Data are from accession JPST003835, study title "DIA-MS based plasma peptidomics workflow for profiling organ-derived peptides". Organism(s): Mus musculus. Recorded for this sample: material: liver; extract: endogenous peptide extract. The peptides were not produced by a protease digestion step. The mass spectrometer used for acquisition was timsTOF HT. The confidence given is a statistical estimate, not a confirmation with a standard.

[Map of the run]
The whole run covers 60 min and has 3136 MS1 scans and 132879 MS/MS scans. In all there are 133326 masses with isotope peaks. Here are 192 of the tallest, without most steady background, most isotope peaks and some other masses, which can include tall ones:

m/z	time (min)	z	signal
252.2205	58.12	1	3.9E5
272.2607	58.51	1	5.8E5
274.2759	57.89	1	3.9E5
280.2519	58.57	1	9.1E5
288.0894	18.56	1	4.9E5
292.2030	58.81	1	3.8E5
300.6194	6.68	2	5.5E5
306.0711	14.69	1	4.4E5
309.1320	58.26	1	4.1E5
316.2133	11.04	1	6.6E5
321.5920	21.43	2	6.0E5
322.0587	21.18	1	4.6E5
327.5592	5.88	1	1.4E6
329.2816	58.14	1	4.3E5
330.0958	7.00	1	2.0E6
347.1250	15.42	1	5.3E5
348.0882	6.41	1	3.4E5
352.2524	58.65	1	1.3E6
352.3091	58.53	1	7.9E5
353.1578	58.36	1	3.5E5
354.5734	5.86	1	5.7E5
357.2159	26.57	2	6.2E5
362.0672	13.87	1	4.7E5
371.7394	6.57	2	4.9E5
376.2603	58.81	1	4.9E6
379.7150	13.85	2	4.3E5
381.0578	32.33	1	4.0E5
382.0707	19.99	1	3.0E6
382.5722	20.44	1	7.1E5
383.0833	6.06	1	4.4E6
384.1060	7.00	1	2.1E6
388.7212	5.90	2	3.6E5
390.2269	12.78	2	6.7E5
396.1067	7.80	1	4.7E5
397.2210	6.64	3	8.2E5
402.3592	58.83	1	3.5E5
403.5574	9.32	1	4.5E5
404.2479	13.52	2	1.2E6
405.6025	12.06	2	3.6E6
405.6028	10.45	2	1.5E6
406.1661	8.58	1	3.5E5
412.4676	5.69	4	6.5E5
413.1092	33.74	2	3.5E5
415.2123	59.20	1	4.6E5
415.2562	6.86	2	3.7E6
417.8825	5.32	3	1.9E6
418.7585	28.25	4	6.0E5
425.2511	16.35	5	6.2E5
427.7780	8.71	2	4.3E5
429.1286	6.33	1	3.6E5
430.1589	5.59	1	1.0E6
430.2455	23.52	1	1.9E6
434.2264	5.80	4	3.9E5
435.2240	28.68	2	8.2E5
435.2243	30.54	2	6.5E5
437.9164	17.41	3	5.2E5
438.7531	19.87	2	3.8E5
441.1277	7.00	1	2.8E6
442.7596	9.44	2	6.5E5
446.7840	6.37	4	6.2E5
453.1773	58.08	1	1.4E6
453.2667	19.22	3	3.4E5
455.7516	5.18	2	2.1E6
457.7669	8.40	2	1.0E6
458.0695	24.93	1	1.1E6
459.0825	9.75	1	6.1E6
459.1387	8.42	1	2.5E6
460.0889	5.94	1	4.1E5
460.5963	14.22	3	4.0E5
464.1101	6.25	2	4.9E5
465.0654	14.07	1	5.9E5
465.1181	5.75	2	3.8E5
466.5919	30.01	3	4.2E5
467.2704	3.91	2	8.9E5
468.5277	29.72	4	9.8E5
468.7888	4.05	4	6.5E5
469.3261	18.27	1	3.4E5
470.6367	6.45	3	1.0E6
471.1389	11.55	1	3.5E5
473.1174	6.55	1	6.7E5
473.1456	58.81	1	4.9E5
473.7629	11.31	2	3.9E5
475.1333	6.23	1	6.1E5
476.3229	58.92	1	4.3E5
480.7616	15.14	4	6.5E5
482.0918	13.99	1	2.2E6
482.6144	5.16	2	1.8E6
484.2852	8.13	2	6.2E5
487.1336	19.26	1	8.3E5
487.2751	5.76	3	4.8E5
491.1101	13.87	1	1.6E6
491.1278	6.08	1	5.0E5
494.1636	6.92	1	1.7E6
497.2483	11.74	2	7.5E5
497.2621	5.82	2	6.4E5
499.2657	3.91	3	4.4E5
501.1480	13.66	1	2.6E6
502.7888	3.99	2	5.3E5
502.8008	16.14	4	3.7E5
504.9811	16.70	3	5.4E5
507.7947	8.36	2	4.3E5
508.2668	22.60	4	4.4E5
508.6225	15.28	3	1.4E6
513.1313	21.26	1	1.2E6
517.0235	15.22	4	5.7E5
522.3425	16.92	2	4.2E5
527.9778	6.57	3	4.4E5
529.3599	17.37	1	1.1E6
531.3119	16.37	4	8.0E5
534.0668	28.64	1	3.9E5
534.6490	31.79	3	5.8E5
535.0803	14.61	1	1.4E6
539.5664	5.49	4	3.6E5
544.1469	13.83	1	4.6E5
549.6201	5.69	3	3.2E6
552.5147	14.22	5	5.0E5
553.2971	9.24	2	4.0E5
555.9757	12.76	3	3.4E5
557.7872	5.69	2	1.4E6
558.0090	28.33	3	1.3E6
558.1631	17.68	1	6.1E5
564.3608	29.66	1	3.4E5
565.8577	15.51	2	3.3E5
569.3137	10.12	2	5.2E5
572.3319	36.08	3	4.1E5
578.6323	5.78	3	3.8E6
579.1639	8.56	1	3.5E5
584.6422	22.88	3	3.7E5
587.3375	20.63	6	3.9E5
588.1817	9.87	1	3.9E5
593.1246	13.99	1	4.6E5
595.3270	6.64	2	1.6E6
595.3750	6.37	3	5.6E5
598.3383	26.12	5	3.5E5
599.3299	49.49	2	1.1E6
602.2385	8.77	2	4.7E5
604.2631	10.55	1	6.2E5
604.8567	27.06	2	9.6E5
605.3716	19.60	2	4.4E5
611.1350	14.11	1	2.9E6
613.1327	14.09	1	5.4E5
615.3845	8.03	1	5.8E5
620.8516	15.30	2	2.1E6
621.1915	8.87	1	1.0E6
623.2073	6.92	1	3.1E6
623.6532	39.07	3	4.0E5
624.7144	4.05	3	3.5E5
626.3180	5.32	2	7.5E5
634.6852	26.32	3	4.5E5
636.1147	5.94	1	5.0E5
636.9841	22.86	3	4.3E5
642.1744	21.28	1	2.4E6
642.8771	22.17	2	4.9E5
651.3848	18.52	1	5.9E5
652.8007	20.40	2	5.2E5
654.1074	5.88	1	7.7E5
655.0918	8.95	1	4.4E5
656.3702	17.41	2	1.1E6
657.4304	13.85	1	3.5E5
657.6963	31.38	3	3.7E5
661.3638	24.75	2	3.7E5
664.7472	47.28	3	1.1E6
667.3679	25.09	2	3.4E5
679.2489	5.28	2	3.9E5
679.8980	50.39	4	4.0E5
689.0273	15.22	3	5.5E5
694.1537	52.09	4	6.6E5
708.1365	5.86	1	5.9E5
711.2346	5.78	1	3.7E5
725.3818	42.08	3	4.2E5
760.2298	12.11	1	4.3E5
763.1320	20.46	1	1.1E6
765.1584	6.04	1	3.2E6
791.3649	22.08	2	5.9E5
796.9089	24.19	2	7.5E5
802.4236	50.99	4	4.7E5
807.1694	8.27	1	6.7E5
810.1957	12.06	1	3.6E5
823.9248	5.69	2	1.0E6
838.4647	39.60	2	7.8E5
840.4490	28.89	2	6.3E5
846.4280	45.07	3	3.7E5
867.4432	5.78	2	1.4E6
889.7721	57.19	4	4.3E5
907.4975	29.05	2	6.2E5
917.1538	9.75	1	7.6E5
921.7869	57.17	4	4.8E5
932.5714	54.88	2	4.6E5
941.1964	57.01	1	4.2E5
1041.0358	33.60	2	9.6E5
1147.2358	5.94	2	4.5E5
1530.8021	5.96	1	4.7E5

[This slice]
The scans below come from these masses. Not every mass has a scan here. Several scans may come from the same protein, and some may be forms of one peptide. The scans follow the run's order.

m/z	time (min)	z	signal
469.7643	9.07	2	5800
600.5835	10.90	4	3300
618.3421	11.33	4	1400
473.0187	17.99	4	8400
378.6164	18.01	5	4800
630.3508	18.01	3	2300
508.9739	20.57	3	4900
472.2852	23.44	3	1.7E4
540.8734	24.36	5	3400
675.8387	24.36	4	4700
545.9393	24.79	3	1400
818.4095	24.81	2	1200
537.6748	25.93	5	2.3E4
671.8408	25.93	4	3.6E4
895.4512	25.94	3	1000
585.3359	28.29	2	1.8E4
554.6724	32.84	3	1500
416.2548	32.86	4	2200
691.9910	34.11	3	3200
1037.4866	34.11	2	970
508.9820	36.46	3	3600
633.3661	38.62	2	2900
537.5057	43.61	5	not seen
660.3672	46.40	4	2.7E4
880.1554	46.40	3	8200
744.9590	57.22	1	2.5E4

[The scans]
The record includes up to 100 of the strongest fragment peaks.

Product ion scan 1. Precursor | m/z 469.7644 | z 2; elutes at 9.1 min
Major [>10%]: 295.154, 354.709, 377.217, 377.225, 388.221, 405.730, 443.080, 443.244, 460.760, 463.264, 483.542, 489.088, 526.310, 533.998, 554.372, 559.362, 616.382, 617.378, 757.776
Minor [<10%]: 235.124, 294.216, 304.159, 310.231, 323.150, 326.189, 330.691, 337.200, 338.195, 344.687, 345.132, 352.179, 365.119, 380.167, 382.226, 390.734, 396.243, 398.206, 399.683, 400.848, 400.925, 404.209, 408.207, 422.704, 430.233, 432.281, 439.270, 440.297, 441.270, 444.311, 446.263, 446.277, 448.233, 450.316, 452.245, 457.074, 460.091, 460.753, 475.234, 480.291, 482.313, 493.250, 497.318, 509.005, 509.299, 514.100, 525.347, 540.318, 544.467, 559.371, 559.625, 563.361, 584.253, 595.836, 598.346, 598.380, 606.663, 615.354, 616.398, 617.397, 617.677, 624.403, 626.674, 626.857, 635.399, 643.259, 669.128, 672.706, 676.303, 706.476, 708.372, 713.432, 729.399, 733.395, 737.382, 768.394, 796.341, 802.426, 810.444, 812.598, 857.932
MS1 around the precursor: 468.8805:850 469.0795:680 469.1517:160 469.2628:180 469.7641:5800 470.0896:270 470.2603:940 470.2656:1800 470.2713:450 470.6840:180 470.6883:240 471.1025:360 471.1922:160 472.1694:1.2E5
Best match: GAGHGIGRLT
Est. probability: 0.98
Fragment ions: a4 at 295.154, b4 at 323.150, b8-H2O^2+ at 344.687, y7^2+ at 377.225, b5 at 380.167, y8^2+ at 405.730, y4 at 446.277, precursor-H2O^2+ at 460.760, b6-H2O at 475.234, b6 at 493.250, y5 at 559.362, y6-H2O at 598.380, y6 at 616.382, b9-NH3 at 802.426

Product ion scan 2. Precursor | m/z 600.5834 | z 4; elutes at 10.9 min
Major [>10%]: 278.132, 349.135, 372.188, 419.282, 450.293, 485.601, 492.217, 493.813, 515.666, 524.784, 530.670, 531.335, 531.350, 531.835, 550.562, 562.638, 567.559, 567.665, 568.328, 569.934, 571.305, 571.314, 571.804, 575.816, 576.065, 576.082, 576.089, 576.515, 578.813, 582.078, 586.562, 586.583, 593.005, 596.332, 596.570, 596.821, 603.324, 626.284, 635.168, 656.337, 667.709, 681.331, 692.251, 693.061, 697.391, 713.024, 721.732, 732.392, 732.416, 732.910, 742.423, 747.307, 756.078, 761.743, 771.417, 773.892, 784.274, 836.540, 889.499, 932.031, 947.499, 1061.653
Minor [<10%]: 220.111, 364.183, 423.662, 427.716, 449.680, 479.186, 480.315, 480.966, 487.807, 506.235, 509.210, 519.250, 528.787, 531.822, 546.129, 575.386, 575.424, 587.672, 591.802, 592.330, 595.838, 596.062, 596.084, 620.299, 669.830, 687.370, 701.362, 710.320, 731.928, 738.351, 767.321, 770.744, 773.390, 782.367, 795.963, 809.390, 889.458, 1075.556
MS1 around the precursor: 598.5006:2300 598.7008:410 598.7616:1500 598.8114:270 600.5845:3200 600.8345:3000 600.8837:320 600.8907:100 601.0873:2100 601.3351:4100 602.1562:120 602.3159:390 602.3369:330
Best match: VHSNVSGQKYTHPQHIRKLLG
Est. probability: 0.90
Fragment ions: y9^2+ at 531.335, y20^4+ at 575.816, y20^4+ isotope at 576.065, precursor-H2O^4+ at 596.084, precursor-NH3^4+ at 596.332, b12^2+ at 669.830, b7 at 681.331, y19^3+ at 721.732, y12^2+ at 731.928, b14-H2O^2+ at 773.390, b14-H2O^2+ isotope at 773.892, y13^2+ at 795.963, b8 at 809.390, y7 at 836.540, y16^2+ at 932.031, y9 at 1061.653

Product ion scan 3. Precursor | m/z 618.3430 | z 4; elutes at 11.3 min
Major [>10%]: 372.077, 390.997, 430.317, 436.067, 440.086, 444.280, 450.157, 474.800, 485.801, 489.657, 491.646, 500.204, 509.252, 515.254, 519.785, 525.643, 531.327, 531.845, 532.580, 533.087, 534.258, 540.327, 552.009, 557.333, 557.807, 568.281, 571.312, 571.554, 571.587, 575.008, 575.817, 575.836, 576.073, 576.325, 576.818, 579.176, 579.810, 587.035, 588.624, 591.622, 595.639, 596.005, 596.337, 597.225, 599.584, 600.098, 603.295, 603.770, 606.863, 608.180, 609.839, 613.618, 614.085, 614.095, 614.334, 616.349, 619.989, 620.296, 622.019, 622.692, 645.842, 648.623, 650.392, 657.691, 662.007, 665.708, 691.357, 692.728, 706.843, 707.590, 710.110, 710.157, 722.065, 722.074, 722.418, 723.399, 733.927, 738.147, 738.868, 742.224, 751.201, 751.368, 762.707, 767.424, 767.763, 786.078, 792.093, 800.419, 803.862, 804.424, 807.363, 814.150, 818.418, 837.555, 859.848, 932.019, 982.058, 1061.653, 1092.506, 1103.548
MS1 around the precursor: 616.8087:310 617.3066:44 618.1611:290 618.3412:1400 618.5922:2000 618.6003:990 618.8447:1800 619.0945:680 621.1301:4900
Compared with scan 2, the neutral mass is about 71.04 Da heavier. Recurring here: scan 2's y9, y16^2+ and y20^4+.
Best match: AVHSNVSGQKYTHPQHIRKLLG
Est. probability: 0.90
Fragment ions: b5 at 509.252, y20^4+ at 575.817, precursor-NH3^4+ at 614.085, precursor-NH3^4+ isotope at 614.334, y11^2+ at 650.392, y18^3+ at 692.728, y12-NH3^2+ at 723.399, y20^3+ at 767.424, y16^2+ at 932.019, y9 at 1061.653

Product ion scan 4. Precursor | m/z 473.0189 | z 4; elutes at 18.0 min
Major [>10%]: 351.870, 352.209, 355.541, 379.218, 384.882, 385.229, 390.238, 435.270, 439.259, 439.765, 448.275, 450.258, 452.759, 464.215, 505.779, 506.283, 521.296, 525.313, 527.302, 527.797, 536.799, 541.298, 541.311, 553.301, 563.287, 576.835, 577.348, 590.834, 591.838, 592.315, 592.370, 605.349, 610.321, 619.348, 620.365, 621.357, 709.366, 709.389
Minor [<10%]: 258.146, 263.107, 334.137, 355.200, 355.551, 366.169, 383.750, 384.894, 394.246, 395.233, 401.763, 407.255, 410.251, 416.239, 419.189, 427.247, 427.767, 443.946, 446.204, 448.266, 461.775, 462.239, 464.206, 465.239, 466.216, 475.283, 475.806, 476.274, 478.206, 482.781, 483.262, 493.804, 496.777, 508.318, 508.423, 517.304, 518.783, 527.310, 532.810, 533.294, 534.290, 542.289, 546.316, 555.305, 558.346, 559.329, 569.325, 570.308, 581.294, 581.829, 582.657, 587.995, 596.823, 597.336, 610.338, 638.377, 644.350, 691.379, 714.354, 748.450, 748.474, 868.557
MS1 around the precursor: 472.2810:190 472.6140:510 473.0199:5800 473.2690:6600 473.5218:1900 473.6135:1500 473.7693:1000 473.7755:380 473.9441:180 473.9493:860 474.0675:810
Best match: HRINVKFDAVVGYKDK
Est. probability: 0.99
Fragment ions: y6^2+ at 355.200, y3 at 390.238, b3 at 407.255, b11^3+ at 427.247, b7-H2O^2+ at 439.259, b7^2+ at 448.266, KFDA internal at 462.239, GYKD internal at 464.215, b8-H2O^2+ at 496.777, b8^2+ at 505.779, b4 at 521.296, b9^2+ at 541.298, y4 at 553.301, b10-H2O^2+ at 581.829, b10^2+ at 590.834, y5-H2O at 592.315, a5 at 592.370, y5 at 610.321, b5 at 620.365, y6-H2O at 691.379, y6 at 709.389, b6 at 748.450

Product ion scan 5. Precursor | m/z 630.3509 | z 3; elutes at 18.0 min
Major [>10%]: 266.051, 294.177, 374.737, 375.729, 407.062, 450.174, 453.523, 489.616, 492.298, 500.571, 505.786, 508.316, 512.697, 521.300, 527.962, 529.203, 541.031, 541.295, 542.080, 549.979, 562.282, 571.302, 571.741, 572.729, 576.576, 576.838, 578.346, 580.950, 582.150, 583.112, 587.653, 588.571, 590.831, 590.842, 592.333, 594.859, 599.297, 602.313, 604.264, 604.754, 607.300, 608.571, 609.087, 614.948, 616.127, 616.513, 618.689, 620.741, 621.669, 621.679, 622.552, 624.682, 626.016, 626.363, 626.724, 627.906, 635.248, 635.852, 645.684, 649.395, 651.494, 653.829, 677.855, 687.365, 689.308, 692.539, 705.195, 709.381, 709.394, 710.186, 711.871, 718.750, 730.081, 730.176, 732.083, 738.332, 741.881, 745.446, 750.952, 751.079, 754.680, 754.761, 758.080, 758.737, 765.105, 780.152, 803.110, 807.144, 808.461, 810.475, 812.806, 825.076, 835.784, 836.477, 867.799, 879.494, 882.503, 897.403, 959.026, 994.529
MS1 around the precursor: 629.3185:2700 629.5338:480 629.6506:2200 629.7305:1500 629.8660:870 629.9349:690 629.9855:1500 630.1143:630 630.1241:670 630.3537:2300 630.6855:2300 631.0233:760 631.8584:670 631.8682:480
Same neutral mass as scan 4, in a different charge state and at about the same time. Shared peaks include scan 4's b4, b8^2+, b9^2+, b10^2+ and y6.
Best match: HRINVKFDAVVGYKDK
Est. probability: 0.85
Fragment ions: b6^2+ at 374.737, b8^2+ at 505.786, b4 at 521.300, b9^2+ at 541.295, y10^2+ at 571.302, b10^2+ at 590.831, precursor-NH3^3+ at 624.682, y6 at 709.394, y7 at 808.461, y8 at 879.494, y9 at 994.529

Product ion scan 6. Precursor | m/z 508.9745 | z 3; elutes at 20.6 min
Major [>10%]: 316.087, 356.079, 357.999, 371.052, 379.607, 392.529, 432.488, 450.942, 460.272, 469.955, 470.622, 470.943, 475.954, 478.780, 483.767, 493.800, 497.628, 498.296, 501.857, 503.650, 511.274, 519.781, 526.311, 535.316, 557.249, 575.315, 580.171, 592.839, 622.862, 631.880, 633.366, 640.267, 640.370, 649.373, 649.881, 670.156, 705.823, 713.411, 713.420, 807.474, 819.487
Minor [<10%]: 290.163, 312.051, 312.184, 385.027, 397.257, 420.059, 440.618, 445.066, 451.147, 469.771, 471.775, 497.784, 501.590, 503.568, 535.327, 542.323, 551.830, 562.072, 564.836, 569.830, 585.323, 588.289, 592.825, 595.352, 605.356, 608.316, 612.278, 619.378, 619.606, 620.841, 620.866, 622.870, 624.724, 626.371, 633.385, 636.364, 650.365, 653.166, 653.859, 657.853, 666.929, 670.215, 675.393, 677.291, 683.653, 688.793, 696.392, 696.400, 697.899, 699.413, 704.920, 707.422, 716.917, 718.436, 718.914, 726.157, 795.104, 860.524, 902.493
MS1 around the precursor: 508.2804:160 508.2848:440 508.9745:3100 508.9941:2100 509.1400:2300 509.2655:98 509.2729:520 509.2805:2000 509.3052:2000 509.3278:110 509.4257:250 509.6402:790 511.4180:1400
Best match: VKLDIHTLAHHLK
Est. probability: 0.99
Fragment ions: y3 at 397.257, y8-H2O^2+ at 469.771, y12^3+ at 475.954, y8^2+ at 478.780, y9-H2O^2+ at 526.311, y9^2+ at 535.316, b10^2+ at 564.836, y10^2+ at 592.825, y5 at 605.356, b11^2+ at 633.366, y11-H2O^2+ at 640.370, y11^2+ at 649.373, y11^2+ isotope at 649.881, y12-NH3^2+ at 704.920, y12^2+ at 713.420, y6 at 718.436, b7 at 807.474, y7 at 819.487

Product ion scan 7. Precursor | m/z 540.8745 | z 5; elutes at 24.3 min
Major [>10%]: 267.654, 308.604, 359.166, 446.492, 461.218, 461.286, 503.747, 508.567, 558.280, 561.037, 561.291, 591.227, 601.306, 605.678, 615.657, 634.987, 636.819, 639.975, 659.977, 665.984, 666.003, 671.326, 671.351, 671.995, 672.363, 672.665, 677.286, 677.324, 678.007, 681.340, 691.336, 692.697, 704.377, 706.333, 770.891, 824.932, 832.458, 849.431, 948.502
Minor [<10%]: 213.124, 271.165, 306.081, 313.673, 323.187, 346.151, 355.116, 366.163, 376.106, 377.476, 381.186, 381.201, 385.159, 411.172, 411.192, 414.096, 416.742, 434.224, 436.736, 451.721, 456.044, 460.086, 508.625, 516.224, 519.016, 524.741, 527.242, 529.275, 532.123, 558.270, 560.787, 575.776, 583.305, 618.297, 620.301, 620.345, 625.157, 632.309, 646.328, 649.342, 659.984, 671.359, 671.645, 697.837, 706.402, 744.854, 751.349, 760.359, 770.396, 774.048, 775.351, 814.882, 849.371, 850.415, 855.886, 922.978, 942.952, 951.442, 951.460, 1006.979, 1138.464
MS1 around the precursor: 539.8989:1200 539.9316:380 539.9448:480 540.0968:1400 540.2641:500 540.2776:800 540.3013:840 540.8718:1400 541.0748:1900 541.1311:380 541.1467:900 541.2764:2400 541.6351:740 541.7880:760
Best match: M(+15.99)KANPIQGFSAKWDYDKNEWKK
Est. probability: 0.90
Fragment ions: y6^2+ at 416.742, b4 at 461.218, y3 at 461.286, b5 at 558.270, b12-NH3^2+ at 636.819, b6 at 671.351, y16^3+ at 677.324, y5 at 704.377, y10^2+ at 706.333, y11^2+ at 770.396, y11^2+ isotope at 770.891, y6 at 832.458, y13^2+ at 849.431, y15-NH3^2+ at 942.952, y15^2+ at 951.460, y16-NH3^2+ at 1006.979

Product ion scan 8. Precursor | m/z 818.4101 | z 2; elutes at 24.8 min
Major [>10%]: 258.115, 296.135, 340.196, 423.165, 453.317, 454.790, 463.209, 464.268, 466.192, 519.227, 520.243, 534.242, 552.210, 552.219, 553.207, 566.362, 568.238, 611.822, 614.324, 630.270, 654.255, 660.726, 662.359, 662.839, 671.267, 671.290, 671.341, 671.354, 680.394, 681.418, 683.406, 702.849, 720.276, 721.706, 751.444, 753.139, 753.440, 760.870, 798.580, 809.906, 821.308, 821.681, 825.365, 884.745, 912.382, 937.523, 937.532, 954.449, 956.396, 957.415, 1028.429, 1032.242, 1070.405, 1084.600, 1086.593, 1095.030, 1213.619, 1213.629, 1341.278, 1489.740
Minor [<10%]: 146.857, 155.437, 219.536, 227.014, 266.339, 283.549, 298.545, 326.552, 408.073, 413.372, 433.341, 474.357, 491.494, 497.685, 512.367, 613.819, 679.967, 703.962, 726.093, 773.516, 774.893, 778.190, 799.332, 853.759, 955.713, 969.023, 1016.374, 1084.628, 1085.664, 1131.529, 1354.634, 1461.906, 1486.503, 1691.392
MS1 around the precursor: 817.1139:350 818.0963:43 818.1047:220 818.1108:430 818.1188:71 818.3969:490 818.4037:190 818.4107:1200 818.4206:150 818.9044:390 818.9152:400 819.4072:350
Best match: MYQEFWANPKPKP
Est. probability: 0.99
Fragment ions: b3 at 423.165, b4 at 552.210, y5 at 566.362, y11-NH3^2+ at 662.839, y11^2+ at 671.354, y7 at 751.444, b12^2+ at 760.870, y8 at 937.523, b7 at 956.396, y9 at 1084.600, y10 at 1213.629

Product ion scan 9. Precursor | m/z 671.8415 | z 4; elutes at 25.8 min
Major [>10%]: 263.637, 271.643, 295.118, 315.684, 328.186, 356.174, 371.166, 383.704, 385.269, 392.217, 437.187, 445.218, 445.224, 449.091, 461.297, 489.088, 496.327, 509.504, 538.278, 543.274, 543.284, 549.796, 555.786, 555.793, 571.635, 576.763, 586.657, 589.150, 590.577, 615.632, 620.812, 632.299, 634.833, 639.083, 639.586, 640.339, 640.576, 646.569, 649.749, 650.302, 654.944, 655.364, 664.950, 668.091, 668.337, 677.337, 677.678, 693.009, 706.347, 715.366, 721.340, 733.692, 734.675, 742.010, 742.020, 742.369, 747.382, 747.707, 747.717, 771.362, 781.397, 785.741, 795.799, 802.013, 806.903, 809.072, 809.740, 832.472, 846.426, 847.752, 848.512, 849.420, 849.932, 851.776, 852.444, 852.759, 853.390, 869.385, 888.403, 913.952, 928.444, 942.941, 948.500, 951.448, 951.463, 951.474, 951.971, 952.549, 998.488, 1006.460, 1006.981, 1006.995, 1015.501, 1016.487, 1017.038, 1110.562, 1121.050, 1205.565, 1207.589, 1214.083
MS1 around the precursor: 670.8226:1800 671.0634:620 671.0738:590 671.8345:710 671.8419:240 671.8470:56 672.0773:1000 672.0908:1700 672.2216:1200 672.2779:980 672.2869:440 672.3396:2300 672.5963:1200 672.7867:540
Against scan 7, this peptide measures about 16.00 Da lighter. Shared peaks include scan 7's y3, y6, y10^2+, y13^2+, y15^2+ and y16^3+. Shifted by that mass: that scan's b4 to 445.224, b6 to 655.364.
Best match: MKANPIQGFSAKWDYDKNEWKK
Est. probability: 0.99
Fragment ions: b5^2+ at 271.643, b6^2+ at 328.186, b7-NH3^2+ at 383.704, b7^2+ at 392.217, b4 at 445.224, y3 at 461.297, y8^2+ at 555.786, y14^3+ at 615.632, y21^4+ at 639.083, b6 at 655.364, y16^3+ at 677.337, y10^2+ at 706.347, b19^3+ at 742.020, y18^3+ at 747.382, y18^3+ isotope at 747.717, y20^3+ at 809.072, y6 at 832.472, y13^2+ at 849.420, y21^3+ at 851.776, y14-H2O^2+ at 913.952, y15-NH3^2+ at 942.941, y15^2+ at 951.463, y15^2+ isotope at 951.971, y16-NH3^2+ at 1006.981, y16^2+ at 1015.501, y8 at 1110.562, b20^2+ at 1205.565, y9-H2O at 1207.589

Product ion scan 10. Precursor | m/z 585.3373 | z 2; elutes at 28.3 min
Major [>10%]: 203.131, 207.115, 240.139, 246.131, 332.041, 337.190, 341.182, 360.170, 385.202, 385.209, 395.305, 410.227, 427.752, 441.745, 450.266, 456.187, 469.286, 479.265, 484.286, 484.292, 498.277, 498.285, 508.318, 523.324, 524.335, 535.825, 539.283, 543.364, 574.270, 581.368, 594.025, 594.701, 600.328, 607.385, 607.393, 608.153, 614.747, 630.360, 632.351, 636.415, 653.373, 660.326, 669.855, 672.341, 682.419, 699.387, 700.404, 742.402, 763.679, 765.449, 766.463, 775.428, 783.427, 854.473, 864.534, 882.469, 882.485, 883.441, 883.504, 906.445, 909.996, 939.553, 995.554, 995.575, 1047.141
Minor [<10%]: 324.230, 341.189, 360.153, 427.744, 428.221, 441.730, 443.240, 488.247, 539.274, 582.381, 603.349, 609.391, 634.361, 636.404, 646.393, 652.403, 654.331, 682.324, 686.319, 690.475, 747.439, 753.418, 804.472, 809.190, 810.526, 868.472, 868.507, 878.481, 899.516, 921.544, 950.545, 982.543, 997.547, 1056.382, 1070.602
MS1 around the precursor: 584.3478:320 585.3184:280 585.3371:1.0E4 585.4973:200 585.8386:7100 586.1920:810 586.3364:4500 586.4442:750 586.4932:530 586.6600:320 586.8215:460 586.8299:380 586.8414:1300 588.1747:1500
Best match: VMEKPSPLLVG
Est. probability: 0.99
Fragment ions: PLL internal at 324.230, b3 at 360.153, b7^2+ at 385.202, b8^2+ at 441.745, b4 at 488.247, b9^2+ at 498.285, PSPLL internal at 508.318, PSPLLV internal at 607.385, b6-H2O at 654.331, b6 at 672.341, y7 at 682.419, b8 at 882.469, y9-H2O at 921.544, y9 at 939.553, b9 at 995.554, y10 at 1070.602

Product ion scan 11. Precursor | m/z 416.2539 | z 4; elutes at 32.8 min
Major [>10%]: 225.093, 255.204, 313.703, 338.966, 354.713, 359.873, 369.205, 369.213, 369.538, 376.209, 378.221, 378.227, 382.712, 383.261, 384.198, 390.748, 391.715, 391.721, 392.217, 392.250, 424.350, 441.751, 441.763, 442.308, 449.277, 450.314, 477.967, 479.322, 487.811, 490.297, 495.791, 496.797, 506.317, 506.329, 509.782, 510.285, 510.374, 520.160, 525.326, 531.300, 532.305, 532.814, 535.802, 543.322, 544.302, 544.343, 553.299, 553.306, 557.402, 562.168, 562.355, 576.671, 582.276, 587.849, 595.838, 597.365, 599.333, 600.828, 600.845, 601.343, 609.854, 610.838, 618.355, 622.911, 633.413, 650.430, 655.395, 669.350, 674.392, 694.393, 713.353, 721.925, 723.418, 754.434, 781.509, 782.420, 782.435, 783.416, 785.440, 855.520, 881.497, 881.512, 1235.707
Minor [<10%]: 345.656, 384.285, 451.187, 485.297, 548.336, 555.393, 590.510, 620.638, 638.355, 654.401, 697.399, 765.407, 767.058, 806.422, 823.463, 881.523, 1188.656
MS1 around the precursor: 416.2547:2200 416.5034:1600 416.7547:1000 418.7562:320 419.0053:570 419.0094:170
Best match: HRVLFEVHSLKLLA
Est. probability: 0.90
Fragment ions: b9^3+ at 369.205, b3-NH3 at 376.209, b6-H2O^2+ at 382.712, b6^2+ at 391.721, y9-NH3^2+ at 496.797, b4 at 506.317, b8^2+ at 509.782, b8^2+ isotope at 510.285, b9-H2O^2+ at 544.302, b9^2+ at 553.299, y5 at 557.402, b10-H2O^2+ at 600.828, b12-NH3^2+ at 721.925, a6 at 754.434, b6-NH3 at 765.407, b6 at 782.435, b7 at 881.497

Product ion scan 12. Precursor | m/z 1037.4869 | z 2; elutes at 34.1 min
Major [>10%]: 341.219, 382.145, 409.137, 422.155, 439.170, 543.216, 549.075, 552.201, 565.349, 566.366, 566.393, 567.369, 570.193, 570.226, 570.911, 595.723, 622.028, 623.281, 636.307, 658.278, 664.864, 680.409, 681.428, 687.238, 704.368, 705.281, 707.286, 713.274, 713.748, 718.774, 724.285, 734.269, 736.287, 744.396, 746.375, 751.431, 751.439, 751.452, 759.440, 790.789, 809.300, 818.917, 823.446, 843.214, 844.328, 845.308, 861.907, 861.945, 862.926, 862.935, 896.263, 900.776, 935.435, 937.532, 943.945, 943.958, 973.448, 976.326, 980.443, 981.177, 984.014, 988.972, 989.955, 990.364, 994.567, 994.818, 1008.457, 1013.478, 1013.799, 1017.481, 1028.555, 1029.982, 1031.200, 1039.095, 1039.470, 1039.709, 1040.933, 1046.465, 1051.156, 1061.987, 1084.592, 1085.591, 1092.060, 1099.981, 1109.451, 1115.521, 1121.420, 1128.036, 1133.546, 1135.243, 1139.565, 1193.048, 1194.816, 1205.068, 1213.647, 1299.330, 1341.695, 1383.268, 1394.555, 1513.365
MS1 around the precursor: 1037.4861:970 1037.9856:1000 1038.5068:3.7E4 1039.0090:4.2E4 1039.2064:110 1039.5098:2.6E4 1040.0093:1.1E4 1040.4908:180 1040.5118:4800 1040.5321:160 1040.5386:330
Compared with scan 8, the neutral mass is about 438.15 Da heavier. Shared peaks include scan 8's y5, y7, y8, y9 and y10. Moved by the same mass: that scan's b4 to 990.364 (b8 here), b7 to 1394.555 (b11 here).
Best match: MGYSMYQEFWANPKPKP
Est. probability: 0.90
Fragment ions: y3 at 341.219, b4 at 439.170, b5-H2O at 552.201, y5 at 566.366, y6 at 680.409, y7 at 751.452, y14^2+ at 861.907, y8 at 937.532, b8 at 990.364, y9 at 1084.592, y10 at 1213.647, y11 at 1341.695, b11 at 1394.555

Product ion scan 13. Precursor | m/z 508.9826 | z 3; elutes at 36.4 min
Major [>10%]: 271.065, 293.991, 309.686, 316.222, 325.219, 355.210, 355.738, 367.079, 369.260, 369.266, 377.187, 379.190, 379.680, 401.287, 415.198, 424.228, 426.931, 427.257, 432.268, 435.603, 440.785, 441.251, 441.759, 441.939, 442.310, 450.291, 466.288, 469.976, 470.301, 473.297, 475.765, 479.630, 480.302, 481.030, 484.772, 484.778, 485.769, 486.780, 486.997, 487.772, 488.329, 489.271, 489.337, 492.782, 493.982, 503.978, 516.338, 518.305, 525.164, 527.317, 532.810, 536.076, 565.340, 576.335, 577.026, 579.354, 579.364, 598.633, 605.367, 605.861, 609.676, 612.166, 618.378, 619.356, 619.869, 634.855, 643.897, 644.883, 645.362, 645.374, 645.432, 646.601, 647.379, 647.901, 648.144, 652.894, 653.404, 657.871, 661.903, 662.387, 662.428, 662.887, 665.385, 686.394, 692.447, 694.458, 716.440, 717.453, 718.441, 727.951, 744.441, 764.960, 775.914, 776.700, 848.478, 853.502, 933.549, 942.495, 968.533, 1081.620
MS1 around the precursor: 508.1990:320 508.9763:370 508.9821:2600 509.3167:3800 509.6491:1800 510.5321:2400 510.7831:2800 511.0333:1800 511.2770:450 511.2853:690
Against scan 11, the neutral mass is about 137.06 Da lighter. Moved by the same mass, divided by the ion's charge: that scan's b4 to 369.260 (b3 here), b6 to 645.374 (b5 here), b7 to 744.441 (b6 here), b8^2+ to 441.251 (b7^2+ here), b9^2+ to 484.772 (b8^2+ here).
Best match: RVLFEVHSLKLLA
Est. probability: 0.99
Fragment ions: y3 at 316.222, b3 at 369.260, y8-NH3^2+ at 432.268, y8^2+ at 440.785, b7^2+ at 441.251, b8-H2O^2+ at 475.765, b8^2+ at 484.772, VLFE internal at 489.271, b4 at 516.338, b10^2+ at 605.367, b5 at 645.374, b11-H2O^2+ at 652.894, b11^2+ at 661.903, b12^2+ at 718.441, b6 at 744.441, b8 at 968.533, b9 at 1081.620

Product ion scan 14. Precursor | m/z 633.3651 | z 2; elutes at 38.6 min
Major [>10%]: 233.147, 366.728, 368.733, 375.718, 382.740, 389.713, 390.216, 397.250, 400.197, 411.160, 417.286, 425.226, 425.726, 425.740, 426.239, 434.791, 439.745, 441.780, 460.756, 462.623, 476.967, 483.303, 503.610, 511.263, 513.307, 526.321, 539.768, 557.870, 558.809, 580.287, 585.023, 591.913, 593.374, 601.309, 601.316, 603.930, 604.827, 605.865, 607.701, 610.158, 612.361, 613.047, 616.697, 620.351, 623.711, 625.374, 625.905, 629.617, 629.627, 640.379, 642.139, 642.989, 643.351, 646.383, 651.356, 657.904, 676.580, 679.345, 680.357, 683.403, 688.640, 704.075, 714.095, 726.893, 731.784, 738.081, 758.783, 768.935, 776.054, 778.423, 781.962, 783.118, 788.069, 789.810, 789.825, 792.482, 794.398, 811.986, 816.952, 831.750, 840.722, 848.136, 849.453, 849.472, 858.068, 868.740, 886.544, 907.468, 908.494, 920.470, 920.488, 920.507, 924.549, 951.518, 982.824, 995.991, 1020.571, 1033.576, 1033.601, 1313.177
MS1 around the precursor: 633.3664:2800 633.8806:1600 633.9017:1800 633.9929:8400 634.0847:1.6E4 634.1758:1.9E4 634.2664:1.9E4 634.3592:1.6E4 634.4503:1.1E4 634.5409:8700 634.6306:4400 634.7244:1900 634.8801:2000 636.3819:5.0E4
Best match: HGTNVAVVAAILT
Est. probability: 0.98
Fragment ions: y2 at 233.147, b8^2+ at 389.713, b9^2+ at 425.226, b9^2+ isotope at 425.726, b10^2+ at 460.756, b6 at 580.287, a7 at 651.356, b7 at 679.345, b8 at 778.423, b9 at 849.453, b10 at 920.488, b11 at 1033.576

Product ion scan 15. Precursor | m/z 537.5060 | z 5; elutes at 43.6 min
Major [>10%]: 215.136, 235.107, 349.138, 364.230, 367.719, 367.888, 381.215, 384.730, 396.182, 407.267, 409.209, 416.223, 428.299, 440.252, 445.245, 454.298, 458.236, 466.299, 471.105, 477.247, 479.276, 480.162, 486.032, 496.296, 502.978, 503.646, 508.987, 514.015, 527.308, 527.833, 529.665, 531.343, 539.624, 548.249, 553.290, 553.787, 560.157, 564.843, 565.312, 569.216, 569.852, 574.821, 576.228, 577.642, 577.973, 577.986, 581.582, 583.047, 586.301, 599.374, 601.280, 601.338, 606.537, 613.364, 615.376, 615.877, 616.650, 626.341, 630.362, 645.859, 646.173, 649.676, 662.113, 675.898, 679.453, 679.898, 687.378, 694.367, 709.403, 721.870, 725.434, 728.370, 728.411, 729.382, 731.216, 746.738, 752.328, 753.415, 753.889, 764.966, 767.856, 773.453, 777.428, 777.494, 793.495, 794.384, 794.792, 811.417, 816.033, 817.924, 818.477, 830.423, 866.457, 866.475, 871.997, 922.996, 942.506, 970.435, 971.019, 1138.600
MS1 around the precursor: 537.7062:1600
Best match: EKIMKLPLPESLKAYLTYFRDK
Est. probability: 0.90
Fragment ions: y8^2+ at 553.290, y4 at 565.312, y14^3+ at 577.642, y14^3+ isotope at 577.973, b5 at 630.362, y11^2+ at 709.403, b6-H2O at 725.434, y5 at 728.370, y6-H2O at 811.417, y7 at 942.506, y16^2+ at 971.019

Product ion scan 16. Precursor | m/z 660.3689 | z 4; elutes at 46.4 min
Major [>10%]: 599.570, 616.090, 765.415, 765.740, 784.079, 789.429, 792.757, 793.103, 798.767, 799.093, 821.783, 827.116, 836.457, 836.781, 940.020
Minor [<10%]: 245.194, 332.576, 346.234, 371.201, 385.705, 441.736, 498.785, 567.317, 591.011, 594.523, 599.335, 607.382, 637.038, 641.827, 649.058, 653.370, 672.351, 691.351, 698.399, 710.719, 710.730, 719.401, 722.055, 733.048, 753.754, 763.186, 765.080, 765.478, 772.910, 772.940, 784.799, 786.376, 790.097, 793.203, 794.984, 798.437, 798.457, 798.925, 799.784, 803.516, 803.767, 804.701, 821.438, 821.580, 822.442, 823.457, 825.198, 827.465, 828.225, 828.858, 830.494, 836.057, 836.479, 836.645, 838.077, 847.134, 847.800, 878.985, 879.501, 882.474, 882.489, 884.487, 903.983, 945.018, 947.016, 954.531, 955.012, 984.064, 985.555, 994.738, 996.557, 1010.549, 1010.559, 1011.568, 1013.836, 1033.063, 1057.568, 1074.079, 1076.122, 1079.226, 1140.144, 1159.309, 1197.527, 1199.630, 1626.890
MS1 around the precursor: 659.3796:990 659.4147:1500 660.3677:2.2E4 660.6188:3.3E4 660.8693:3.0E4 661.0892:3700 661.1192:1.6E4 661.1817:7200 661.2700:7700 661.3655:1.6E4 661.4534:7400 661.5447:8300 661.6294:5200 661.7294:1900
Compared with scan 10, the neutral mass is about 1468.79 Da heavier. Shared peaks include that scan's b6, b8 and b8^2+.
Best match: VMEKPSPLLVGREFVRQYYTLL
Est. probability: 0.99
Fragment ions: y3 at 346.234, b8^2+ at 441.736, b11-H2O^2+ at 567.317, PSPLLV internal at 607.382, b6 at 672.351, b18^3+ at 710.719, b19^3+ at 765.080, y12^2+ at 772.910, b20^3+ at 798.767, y13^2+ at 822.442, b21^3+ at 836.457, y21^3+ at 847.134, y14^2+ at 878.985, b8 at 882.474, b17^2+ at 984.064, y18^2+ at 1076.122, y19^2+ at 1140.144, y13-NH3 at 1626.890

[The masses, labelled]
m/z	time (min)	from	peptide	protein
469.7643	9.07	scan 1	GAGHGIGRLT	Hsd17b11 (or a close relative)
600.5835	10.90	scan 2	VHSNVSGQKYTHPQHIRKLLG	Mcat
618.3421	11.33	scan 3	AVHSNVSGQKYTHPQHIRKLLG	Mcat
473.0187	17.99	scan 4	HRINVKFDAVVGYKDK	Hsd17b11
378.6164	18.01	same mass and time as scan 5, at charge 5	HRINVKFDAVVGYKDK	Hsd17b11
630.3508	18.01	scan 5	HRINVKFDAVVGYKDK	Hsd17b11
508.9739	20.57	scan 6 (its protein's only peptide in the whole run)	VKLDIHTLAHHLK	Gapvd1 (rests on one peptide)
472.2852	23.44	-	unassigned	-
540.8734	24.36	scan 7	M(+15.99)KANPIQGFSAKWDYDKNEWKK	Cox4i1
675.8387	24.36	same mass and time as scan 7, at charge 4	M(+15.99)KANPIQGFSAKWDYDKNEWKK	Cox4i1
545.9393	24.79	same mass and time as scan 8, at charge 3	MYQEFWANPKPKP	Higd1a
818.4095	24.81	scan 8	MYQEFWANPKPKP	Higd1a
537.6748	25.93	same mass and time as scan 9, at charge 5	MKANPIQGFSAKWDYDKNEWKK	Cox4i1
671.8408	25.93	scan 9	MKANPIQGFSAKWDYDKNEWKK	Cox4i1
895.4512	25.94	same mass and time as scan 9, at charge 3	MKANPIQGFSAKWDYDKNEWKK	Cox4i1
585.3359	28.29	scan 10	VMEKPSPLLVG	G3bp1 (or a close relative)
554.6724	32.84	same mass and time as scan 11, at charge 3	HRVLFEVHSLKLLA	Nrbp2
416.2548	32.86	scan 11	HRVLFEVHSLKLLA	Nrbp2
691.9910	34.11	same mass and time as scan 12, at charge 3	MGYSMYQEFWANPKPKP	Higd1a
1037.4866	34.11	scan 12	MGYSMYQEFWANPKPKP	Higd1a
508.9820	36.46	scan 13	RVLFEVHSLKLLA	Nrbp2
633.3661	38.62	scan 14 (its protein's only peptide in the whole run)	HGTNVAVVAAILT	Parp3 (rests on one peptide)
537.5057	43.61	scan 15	EKIMKLPLPESLKAYLTYFRDK	Pcmtd1
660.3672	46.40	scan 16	VMEKPSPLLVGREFVRQYYTLL	G3bp1 (or a close relative)
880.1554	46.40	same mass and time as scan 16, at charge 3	VMEKPSPLLVGREFVRQYYTLL	G3bp1 (or a close relative)
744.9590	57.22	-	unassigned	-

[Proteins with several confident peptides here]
- Scans 1, 4 and 5: 2 peptides of Estradiol 17-beta-dehydrogenase 11 (Hsd17b11, Q9EQ06). These scans cover residues 43-52 and 283-298 of its 298 residues. 1 of the peptides could also come from a close relative.
- Scans 2 and 3: 2 peptides of Malonyl-CoA-acyl carrier protein transacylase, mitochondrial (Mcat, Q8R3F5). These scans cover residues 294-315 of its 381 residues.
- Scans 8 and 12: 2 peptides of HIG1 domain family member 1A, mitochondrial (Higd1a, Q9JLR9). These scans cover residues 79-95 of its 95 residues.
- Scans 10 and 16: 2 peptides of Ras GTPase-activating protein-binding protein 1 (G3bp1, P97855). These scans cover residues 2-23 of its 465 residues. Each could also come from a close relative.
- Scans 11 and 13: 2 peptides of Nuclear receptor-binding protein 2 (Nrbp2, Q91V36). These scans cover residues 301-314 of its 499 residues.